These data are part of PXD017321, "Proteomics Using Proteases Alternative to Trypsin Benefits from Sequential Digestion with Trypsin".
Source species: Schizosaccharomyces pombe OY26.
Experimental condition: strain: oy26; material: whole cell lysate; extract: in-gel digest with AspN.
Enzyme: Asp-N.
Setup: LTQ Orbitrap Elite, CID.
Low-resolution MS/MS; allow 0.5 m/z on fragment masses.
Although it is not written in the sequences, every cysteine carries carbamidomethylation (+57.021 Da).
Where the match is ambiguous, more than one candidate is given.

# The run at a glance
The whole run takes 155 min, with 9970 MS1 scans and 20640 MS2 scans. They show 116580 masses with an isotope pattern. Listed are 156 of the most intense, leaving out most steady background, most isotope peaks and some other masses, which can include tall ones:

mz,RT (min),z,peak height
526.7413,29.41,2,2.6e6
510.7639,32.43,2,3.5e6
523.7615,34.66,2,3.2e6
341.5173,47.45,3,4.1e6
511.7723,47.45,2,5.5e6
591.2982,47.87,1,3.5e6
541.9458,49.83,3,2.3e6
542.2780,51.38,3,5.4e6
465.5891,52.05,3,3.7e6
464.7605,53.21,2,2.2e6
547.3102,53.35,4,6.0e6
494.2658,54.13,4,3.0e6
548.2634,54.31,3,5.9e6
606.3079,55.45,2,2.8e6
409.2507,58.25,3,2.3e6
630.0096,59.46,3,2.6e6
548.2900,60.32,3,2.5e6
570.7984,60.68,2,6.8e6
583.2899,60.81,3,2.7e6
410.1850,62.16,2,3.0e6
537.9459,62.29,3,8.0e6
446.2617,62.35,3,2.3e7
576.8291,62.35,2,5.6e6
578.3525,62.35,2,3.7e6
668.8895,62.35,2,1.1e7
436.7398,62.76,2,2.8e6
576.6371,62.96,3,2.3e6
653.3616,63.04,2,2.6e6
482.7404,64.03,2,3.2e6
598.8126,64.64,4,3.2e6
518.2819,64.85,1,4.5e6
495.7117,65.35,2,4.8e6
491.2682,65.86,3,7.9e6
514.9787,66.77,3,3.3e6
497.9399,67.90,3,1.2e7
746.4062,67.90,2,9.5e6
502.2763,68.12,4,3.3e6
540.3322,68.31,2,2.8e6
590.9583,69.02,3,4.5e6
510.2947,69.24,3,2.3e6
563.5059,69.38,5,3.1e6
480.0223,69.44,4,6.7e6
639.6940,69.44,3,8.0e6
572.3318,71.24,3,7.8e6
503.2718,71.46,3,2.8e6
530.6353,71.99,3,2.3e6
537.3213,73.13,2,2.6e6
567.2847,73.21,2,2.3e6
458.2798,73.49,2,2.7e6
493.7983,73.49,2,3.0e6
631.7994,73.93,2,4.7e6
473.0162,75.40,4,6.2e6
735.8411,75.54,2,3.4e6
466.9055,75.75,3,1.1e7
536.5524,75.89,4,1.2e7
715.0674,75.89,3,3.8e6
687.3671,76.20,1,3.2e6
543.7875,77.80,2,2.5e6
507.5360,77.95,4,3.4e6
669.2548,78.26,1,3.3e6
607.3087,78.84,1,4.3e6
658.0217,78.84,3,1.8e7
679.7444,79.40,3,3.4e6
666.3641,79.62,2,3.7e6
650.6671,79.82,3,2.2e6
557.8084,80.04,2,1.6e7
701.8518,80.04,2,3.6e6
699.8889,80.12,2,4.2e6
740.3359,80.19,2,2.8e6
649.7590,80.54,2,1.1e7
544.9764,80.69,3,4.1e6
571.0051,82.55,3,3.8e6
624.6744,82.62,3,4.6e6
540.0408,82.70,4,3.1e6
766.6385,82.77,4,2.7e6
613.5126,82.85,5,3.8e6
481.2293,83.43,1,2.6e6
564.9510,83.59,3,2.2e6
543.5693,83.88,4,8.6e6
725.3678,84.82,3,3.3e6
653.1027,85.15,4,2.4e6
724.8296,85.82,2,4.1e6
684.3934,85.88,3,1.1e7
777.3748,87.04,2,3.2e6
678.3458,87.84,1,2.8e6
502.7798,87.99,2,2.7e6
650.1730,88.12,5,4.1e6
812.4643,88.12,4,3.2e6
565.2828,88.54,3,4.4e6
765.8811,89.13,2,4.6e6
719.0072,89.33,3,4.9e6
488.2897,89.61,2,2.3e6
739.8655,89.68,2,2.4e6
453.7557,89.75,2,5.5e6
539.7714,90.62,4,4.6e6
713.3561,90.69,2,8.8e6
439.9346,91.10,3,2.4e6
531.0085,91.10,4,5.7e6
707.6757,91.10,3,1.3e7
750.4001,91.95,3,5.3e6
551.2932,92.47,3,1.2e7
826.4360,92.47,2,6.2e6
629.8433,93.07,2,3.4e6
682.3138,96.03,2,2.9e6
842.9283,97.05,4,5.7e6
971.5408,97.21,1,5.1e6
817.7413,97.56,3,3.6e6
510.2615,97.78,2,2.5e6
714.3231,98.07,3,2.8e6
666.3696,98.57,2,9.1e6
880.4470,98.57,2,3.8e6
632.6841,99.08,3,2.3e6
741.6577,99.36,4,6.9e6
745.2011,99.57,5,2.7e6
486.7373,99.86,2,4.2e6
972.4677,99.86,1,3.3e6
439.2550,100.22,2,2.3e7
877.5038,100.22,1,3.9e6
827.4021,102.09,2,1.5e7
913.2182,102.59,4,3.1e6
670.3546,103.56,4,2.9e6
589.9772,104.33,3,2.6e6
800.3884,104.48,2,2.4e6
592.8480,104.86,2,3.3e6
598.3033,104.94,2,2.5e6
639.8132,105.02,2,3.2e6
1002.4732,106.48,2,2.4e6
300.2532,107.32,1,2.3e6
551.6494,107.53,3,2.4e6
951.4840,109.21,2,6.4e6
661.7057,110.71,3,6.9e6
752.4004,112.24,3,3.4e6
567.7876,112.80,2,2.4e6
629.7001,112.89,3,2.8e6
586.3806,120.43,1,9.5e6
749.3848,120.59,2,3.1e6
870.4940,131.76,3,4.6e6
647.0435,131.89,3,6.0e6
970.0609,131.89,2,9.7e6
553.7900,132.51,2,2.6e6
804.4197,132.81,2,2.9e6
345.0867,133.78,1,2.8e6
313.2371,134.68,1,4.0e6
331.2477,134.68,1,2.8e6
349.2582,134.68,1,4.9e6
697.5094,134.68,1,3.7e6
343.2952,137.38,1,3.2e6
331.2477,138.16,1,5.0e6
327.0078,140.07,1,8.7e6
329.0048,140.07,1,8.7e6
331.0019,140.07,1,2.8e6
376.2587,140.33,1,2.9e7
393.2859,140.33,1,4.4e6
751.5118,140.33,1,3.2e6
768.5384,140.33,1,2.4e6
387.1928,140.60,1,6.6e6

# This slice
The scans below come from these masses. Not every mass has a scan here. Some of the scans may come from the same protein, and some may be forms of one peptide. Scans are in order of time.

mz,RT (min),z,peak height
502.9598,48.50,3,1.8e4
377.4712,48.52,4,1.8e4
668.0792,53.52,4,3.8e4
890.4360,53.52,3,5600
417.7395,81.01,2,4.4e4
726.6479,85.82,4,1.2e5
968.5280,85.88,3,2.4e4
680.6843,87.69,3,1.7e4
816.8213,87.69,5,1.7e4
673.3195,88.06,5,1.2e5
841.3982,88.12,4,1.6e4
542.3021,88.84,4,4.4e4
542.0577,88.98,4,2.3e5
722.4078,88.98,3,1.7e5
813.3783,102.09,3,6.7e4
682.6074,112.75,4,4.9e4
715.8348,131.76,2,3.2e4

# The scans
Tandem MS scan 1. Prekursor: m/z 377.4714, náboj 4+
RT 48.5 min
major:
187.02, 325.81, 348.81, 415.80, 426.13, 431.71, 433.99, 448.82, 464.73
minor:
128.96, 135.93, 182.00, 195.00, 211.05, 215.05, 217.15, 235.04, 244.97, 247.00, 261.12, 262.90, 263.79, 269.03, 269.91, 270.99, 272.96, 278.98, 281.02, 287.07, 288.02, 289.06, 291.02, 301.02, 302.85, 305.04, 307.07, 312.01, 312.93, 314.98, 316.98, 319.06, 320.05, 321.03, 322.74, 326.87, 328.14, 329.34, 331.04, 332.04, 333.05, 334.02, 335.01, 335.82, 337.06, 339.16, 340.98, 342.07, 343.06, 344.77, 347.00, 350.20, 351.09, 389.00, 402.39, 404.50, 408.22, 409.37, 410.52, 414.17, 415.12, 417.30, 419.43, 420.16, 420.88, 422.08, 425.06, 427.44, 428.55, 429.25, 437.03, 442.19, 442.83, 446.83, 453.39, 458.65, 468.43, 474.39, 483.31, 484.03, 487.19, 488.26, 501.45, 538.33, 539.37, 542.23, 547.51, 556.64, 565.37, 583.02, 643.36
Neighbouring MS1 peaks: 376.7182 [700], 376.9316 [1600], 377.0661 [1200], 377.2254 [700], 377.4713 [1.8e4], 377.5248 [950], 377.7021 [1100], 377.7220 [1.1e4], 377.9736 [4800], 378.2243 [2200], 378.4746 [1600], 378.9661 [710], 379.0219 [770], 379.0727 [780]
Assignments:
ion	m/z
y5²⁺	325.81
y7²⁺ +SE	433.99
y8²⁺ +V	483.31
y8³⁺	322.74
y10²⁺ +AK	583.02
y10³⁺	389.00
y11³⁺ +K	431.71
y12³⁺ +V	464.73
b2 +DV	215.05
b3 +K	343.06
b12³⁺	442.83
a2	187.02
imm. Y	135.93
Match: DVKAKVSEIRKAY 99%

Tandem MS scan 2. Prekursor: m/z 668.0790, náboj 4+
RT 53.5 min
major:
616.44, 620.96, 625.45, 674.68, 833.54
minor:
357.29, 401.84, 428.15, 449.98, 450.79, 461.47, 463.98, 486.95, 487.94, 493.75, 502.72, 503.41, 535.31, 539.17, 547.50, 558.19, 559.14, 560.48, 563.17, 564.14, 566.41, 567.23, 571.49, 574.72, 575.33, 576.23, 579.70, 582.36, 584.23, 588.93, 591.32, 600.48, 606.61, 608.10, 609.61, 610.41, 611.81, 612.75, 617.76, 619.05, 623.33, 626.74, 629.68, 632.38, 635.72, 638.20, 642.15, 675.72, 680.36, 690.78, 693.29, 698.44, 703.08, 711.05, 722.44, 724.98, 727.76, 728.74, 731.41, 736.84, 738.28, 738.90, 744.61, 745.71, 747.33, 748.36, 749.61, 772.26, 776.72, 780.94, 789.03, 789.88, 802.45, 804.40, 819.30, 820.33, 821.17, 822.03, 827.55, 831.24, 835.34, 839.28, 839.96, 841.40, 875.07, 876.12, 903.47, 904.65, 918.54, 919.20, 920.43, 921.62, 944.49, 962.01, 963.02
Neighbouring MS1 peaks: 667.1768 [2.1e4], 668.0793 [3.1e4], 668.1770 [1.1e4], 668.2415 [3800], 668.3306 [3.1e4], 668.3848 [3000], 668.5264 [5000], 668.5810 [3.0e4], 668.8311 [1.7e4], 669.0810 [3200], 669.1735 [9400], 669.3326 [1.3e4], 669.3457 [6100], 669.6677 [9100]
Assignments:
ion	m/z
y12²⁺	674.68
y14²⁺ +TQ	789.03
y16²⁺ +AT	875.07
y24³⁺	833.54
y24-NH3³⁺ or y24-H2O³⁺	827.55
Match: TAPSATAFSSATTQPTTEGNASMRKR 99%

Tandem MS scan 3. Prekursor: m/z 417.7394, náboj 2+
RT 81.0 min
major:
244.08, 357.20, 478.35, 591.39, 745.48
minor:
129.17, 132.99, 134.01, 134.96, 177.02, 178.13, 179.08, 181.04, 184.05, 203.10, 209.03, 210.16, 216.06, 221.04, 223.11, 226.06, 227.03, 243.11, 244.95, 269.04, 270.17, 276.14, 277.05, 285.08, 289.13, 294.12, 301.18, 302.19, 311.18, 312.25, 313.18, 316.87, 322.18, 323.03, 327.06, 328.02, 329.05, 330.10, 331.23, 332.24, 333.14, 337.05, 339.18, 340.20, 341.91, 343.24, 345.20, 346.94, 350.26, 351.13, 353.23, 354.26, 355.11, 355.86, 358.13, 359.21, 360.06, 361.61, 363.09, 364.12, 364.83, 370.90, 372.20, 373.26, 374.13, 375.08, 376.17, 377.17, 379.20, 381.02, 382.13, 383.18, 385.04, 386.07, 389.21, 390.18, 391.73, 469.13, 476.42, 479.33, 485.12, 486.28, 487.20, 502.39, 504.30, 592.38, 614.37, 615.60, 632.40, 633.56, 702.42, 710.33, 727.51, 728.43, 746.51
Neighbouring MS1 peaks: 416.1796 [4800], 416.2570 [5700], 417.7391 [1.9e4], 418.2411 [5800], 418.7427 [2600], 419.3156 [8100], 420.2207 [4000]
Assignments:
ion	m/z
y2 +IA	203.10
y3 +K	331.23
y4 +F	478.35
y5 +L	591.39
b2 +DQ	244.08
b3 +L	357.20
b4 +F	504.30
b5 +K	632.40
b6 +I	745.48
b2-H2O	226.06
b2-NH3	227.03
b3-H2O	339.18
b6-H2O	727.51
b3 M+1	358.13
y4 M+1	479.33
y5 M+1	592.38
b5 M+1	633.56
b6 M+1	746.51
Match: DQLFKIA 99%

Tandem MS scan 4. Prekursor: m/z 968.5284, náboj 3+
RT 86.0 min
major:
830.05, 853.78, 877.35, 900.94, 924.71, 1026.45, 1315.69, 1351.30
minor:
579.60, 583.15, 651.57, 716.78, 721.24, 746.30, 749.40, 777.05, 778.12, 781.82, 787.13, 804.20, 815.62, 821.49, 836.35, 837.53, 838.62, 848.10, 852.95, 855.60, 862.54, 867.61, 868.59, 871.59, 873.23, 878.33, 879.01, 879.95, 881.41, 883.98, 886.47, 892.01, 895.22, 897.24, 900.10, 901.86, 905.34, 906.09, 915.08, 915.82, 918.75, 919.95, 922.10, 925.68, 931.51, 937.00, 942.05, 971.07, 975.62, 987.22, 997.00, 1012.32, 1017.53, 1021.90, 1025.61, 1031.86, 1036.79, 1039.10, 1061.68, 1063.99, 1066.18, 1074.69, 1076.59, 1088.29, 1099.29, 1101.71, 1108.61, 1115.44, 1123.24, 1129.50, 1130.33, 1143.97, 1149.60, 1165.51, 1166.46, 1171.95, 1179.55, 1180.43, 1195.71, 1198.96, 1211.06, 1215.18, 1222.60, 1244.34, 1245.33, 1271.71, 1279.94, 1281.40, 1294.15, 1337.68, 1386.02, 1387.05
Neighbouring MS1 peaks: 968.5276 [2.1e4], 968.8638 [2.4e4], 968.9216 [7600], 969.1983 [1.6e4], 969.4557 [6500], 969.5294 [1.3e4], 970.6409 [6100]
Assignments:
ion	m/z
y19²⁺	1017.53
y24³⁺	853.78
b9	1026.45
b19²⁺	1074.69
b19³⁺	716.78
b21²⁺ +PI	1179.55
b22²⁺ +E	1244.34
b22³⁺	830.05
b24²⁺ +AA	1315.69
b24³⁺	877.35
b25³⁺ +A	900.94
b26³⁺ +A	924.71
y24²⁺ or b23²⁺	1279.94
Match: DTQGQKIVRVGEQITRIQPPIEAAAAN 90%

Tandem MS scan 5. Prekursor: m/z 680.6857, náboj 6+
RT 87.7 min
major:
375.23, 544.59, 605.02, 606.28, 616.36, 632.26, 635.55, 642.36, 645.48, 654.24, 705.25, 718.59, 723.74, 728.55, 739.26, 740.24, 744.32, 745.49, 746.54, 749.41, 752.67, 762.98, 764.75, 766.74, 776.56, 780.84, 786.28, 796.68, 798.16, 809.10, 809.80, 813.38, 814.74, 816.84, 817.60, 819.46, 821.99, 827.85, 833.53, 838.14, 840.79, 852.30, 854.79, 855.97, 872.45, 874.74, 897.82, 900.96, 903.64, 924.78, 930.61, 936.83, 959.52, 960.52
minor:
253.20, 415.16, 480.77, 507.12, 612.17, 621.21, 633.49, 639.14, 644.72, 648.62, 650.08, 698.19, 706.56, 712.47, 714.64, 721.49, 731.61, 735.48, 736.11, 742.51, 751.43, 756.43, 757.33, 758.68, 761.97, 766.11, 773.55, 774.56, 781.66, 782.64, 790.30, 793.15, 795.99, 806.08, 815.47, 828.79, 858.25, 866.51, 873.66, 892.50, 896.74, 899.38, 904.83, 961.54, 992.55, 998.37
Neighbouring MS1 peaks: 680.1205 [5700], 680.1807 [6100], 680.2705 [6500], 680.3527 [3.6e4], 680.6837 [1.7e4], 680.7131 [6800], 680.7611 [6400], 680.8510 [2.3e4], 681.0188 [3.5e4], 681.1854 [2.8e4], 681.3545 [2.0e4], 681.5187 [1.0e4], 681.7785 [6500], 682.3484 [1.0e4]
Assignments:
ion	m/z
y3 +PMK	375.23
y5 +QL	616.36
y7 +GA	744.32
y8 +A	815.47
y9 +G	872.45
y10 +S	959.52
b2 +DH	253.20
y7 M+1	745.49
Match: DHTNGAHNLLSTYRVAVVRGGMEVEVWKSGAGAQLPMK 90%

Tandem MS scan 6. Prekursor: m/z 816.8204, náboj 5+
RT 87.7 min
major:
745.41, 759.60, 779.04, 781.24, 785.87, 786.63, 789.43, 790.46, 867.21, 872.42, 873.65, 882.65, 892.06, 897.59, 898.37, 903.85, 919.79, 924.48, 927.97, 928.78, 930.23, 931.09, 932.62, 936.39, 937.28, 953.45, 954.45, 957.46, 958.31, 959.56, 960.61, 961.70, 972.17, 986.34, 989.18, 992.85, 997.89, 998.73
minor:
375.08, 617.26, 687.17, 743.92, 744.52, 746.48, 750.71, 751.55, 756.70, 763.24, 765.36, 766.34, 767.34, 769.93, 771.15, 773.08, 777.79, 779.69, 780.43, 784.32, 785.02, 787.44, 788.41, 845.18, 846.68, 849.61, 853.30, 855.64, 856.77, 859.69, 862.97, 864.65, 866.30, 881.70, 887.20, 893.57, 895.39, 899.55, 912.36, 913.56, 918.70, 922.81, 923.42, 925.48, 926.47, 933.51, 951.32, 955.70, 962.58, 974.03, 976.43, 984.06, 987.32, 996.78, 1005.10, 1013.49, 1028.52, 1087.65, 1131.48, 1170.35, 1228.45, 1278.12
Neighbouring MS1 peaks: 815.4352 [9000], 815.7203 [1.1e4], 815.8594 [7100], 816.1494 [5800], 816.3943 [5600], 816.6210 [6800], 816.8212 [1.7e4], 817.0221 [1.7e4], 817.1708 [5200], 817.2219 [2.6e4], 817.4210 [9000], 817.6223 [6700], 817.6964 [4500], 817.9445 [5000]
Assignments:
ion	m/z
y3 +PMK	375.08
y7	744.52
y9 +GA	872.42
y10 +S	959.56
y11 +K	1087.65
y17²⁺	931.09
b26³⁺	936.39
y10 M+1	960.61
Match: DHTNGAHNLLSTYRVAVVRGGMEVEVWKSGAGAQLPMK selected as M+1 90%

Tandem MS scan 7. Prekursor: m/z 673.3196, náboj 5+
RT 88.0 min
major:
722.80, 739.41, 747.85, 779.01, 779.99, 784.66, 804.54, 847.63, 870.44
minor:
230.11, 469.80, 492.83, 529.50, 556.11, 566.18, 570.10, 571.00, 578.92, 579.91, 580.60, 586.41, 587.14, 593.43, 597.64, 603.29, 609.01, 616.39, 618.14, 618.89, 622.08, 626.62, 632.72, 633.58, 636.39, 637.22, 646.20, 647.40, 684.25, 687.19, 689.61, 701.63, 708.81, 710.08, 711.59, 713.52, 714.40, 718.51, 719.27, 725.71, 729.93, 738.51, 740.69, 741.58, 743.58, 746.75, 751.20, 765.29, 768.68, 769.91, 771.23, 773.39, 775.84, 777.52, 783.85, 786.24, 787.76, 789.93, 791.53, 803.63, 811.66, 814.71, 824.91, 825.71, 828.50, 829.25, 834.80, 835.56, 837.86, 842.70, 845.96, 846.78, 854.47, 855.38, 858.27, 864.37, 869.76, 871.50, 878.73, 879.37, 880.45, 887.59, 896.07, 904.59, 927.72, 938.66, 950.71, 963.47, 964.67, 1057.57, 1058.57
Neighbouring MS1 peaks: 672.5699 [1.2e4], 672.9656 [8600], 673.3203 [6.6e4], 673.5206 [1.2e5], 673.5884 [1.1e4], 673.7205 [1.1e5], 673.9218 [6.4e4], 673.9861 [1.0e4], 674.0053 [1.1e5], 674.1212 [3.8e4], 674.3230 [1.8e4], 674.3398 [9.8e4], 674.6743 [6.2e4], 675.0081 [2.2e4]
Assignments:
ion	m/z
y2 +PN	230.11
y15²⁺	854.47
y21³⁺	784.66
b13²⁺	722.80
b14²⁺ +L	779.01
b15²⁺ +V	828.50
b16²⁺ +T	879.37
b13-H2O²⁺	713.52
Match: DDTNSARNHFITALVTLGEGNHNYHHAFPN 90%

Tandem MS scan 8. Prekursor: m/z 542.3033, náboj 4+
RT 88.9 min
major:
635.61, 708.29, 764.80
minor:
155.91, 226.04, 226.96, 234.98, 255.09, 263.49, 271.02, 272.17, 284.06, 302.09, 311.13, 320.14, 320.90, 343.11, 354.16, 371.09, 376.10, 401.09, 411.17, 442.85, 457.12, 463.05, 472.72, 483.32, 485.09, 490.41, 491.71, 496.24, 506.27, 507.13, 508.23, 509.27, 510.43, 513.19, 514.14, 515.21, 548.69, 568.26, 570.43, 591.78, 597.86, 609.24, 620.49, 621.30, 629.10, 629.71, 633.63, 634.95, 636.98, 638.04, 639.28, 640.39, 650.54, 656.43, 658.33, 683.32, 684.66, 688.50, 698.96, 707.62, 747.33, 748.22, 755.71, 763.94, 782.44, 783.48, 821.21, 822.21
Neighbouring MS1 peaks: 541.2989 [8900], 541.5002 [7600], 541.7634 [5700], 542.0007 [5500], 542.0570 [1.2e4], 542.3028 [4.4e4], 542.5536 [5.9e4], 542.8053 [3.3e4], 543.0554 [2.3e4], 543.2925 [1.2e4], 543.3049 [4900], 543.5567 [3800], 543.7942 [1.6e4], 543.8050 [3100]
Assignments:
ion	m/z
y1 +H	155.91
y2 +V	255.09
y4 +GV	411.17
y6 +IN[Deamidated]	639.28
y6²⁺	320.14
y16³⁺	597.86
y17³⁺ +L	635.61
b12²⁺	708.29
b13²⁺ +L	764.80
b14²⁺ +I	821.21
y5-H2O	508.23
y6-H2O	621.30
a2	234.98
y17-H2O³⁺ or y17-NH3³⁺	629.71
y6 M+1	640.39
Match: DFLEQSKTRPLVLIN[Deamidated]GVVH 90%

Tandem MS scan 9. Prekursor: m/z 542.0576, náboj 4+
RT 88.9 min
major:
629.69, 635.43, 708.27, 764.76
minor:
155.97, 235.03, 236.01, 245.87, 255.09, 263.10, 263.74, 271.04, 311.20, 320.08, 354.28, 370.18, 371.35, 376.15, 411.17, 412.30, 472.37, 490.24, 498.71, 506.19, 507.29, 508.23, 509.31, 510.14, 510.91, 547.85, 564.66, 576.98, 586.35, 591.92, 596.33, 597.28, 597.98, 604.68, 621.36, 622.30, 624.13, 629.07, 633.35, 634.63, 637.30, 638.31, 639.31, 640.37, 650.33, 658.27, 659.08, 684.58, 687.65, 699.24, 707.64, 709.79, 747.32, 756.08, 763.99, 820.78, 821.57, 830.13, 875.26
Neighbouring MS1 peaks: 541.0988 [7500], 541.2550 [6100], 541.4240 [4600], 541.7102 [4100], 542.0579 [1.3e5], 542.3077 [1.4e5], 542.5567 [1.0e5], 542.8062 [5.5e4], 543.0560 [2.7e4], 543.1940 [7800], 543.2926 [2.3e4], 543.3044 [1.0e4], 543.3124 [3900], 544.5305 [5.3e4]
Against scan 8, the neutral mass is about 0.98 Da lighter. The peaks in common include that scan's b12²⁺, b13²⁺, y1, y2, y4 and y17³⁺.
Assignments:
ion	m/z
y1 +H	155.97
y2 +V	255.09
y4 +GV	411.17
y6 +IN	638.31
y17³⁺	635.43
b2 +DF	263.10
b3 +L	376.15
b12²⁺	708.27
b13²⁺ +L	764.76
y5-NH3	508.23
y6-NH3	621.36
a2	235.03
y4 M+1	412.30
y6-NH3 M+1	622.30
Match: DFLEQSKTRPLVLINGVVH 99%

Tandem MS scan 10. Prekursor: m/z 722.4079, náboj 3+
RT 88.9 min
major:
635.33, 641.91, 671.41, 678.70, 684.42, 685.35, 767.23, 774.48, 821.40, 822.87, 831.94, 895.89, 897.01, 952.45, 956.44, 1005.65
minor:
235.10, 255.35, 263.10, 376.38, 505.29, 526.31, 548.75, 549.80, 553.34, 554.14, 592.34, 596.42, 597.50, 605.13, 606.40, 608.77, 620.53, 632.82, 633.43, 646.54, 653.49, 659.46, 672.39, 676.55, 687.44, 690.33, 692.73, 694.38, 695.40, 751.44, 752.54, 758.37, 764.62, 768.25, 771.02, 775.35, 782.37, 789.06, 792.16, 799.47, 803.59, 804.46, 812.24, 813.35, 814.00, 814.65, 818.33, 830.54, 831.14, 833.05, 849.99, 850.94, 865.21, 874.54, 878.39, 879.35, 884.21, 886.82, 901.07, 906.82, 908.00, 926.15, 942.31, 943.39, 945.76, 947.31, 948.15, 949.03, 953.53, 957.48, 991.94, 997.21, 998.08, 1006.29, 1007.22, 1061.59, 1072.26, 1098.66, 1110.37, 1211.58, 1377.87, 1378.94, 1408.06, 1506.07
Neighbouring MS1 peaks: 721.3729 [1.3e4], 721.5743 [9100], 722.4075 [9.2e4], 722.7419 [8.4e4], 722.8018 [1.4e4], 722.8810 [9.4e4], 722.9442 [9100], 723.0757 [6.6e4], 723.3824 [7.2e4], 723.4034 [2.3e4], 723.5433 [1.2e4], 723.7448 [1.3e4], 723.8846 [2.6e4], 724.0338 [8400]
The same neutral mass as scan 9, in a different charge state and at about the same time. Shared peaks include that scan's b2, b13²⁺, y2 and y17³⁺.
Assignments:
ion	m/z
y2 +VH	255.35
y7	751.44
y11²⁺	608.77
y12²⁺ +T	659.46
y14²⁺ +SK	767.23
y15²⁺ +Q	831.14
y16²⁺ +E	895.89
y16³⁺	597.50
y17²⁺ +L	952.45
y17³⁺	635.33
y18³⁺ +F	684.42
b2 +DF	263.10
b4 +LE	505.29
b5 +Q	633.43
b9²⁺	553.34
b13²⁺	764.62
b14²⁺ +I	821.40
b15²⁺ +N	878.39
b16²⁺ +G	906.82
b17²⁺ +V	956.44
b18²⁺ +V	1005.65
a2	235.10
Match: DFLEQSKTRPLVLINGVVH 99%

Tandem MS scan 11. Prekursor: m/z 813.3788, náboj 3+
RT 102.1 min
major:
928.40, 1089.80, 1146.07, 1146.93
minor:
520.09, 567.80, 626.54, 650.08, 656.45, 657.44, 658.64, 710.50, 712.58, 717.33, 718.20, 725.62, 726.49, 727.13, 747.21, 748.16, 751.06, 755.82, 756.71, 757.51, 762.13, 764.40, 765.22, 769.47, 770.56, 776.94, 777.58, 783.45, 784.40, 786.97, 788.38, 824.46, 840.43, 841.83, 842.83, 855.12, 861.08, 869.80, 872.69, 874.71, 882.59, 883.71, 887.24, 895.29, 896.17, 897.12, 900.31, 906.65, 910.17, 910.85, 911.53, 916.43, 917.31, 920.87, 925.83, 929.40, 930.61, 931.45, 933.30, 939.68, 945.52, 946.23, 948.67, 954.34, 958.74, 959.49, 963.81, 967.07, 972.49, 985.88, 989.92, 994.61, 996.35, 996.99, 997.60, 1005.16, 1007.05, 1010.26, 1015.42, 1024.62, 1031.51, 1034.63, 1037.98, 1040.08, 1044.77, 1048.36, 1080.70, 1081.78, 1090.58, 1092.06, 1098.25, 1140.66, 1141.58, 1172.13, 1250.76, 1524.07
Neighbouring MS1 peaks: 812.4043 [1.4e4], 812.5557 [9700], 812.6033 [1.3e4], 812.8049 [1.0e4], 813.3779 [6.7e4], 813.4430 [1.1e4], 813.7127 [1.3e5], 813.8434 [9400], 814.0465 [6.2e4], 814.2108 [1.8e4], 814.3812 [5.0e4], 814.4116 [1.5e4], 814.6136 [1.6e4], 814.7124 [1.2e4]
Assignments: no ion series assigned
Match: not identified

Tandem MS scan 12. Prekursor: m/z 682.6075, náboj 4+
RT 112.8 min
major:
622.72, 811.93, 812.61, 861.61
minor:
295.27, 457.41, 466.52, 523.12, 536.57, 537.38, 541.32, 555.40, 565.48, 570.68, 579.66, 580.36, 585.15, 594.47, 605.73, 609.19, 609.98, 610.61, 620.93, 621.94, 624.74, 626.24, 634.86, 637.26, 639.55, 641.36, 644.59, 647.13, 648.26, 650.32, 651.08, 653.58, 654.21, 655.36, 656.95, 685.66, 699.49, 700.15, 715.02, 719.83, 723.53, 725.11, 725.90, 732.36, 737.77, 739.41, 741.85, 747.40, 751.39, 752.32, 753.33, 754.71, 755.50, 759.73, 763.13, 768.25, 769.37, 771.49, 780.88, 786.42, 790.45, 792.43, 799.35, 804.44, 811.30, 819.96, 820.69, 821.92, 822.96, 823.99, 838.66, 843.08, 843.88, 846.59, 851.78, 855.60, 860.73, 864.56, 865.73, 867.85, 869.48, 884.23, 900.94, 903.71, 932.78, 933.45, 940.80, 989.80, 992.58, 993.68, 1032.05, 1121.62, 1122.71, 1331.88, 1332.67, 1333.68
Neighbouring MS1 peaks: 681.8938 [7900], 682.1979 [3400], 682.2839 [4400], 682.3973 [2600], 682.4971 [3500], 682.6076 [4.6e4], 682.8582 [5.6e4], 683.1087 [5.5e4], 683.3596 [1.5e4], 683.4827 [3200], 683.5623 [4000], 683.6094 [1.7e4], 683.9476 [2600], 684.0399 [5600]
Assignments:
ion	m/z
y2 +FE	295.27
y4 +ME	555.40
y5 +V	654.21
y6 +P	751.39
y7 +L	864.56
y8 +Q	992.58
y9 +E	1121.62
b11³⁺	466.52
b20³⁺	811.93
y5 M+1	655.36
y7 M+1	865.73
y9 M+1	1122.71
Match: DRWRAKLNWGIPLEQLPVMEFE 99%

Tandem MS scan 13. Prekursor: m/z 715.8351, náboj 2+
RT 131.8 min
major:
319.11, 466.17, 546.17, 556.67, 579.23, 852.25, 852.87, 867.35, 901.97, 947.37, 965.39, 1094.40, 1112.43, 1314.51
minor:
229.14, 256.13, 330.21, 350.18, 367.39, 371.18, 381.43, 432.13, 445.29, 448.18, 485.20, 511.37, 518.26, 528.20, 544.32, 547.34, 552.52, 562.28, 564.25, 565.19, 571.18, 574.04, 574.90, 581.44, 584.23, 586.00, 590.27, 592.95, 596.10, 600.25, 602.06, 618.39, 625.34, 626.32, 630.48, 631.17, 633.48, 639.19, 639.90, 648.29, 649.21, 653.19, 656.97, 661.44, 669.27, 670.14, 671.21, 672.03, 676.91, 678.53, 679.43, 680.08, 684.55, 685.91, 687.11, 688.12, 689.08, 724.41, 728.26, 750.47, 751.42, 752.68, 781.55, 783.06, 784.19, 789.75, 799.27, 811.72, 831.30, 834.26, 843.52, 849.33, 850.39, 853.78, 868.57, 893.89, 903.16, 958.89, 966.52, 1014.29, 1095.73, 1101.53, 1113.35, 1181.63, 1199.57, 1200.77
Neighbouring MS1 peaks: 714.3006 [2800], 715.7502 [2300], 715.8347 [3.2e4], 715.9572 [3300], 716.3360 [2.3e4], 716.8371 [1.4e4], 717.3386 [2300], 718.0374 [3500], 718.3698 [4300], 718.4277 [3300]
Assignments:
ion	m/z
y3 +SNV	319.11
y4 +F	466.17
y5 +L	579.23
y7 +CQ	867.35
y8 +F	1014.29
y9 +S	1101.53
b2 +DL	229.14
b3 +T	330.21
b5 +SF	564.25
b7 +CQ	852.25
b8 +L	965.39
b9 +F	1112.43
b10 +S	1199.57
y4-H2O	448.18
y5-NH3	562.28
y7-H2O	849.33
b5-H2O	546.17
b7-H2O	834.26
b8-H2O	947.37
b9-H2O	1094.40
b5-H2O M+1	547.34
b5 M+1	565.19
b8 M+1	966.52
b9 M+1	1113.35
b10 M+1	1200.77
Match: DLTSFCQLFSNV 99%

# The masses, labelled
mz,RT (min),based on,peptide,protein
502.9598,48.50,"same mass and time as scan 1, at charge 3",DVKAKVSEIRKAY,SPBC800.10c
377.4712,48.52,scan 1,DVKAKVSEIRKAY,SPBC800.10c
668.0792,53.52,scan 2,TAPSATAFSSATTQPTTEGNASMRKR,SPCC1281.06c
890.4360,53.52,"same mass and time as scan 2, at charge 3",TAPSATAFSSATTQPTTEGNASMRKR,SPCC1281.06c
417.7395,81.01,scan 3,DQLFKIA,SPBC800.10c
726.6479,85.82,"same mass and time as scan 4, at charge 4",DTQGQKIVRVGEQITRIQPPIEAAAAN,SPCC1281.06c
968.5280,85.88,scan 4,DTQGQKIVRVGEQITRIQPPIEAAAAN,SPCC1281.06c
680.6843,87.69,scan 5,DHTNGAHNLLSTYRVAVVRGGMEVEVWKSGAGAQLPMK,SPCC1281.06c
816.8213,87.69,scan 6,DHTNGAHNLLSTYRVAVVRGGMEVEVWKSGAGAQLPMK selected as M+1,SPCC1281.06c
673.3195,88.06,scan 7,DDTNSARNHFITALVTLGEGNHNYHHAFPN,SPCC1281.06c
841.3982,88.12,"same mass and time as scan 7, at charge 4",DDTNSARNHFITALVTLGEGNHNYHHAFPN,SPCC1281.06c
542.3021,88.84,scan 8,DFLEQSKTRPLVLIN[Deamidated]GVVH,SPCC1281.06c
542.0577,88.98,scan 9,DFLEQSKTRPLVLINGVVH,SPCC1281.06c
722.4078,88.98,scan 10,DFLEQSKTRPLVLINGVVH,SPCC1281.06c
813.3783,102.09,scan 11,unlabelled,-
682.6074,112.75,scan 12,DRWRAKLNWGIPLEQLPVMEFE,SPCC1281.06c
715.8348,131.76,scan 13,DLTSFCQLFSNV,SPBC800.10c

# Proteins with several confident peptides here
- Scans 1, 3 and 13: 3 peptides of Uncharacterized calcium-binding protein C800.10c (SPBC800.10c, Q9HGL2). These scans cover residues 14-20, 259-270 and 535-547 of its 1116 residues.
- Scans 2, 4, 5, 6, 7, 8, 9, 10 and 12: 6 peptides of Probable acyl-CoA desaturase (SPCC1281.06c, O94523). These scans cover residues 2-27, 263-292, 343-383 and 415-479 of its 479 residues.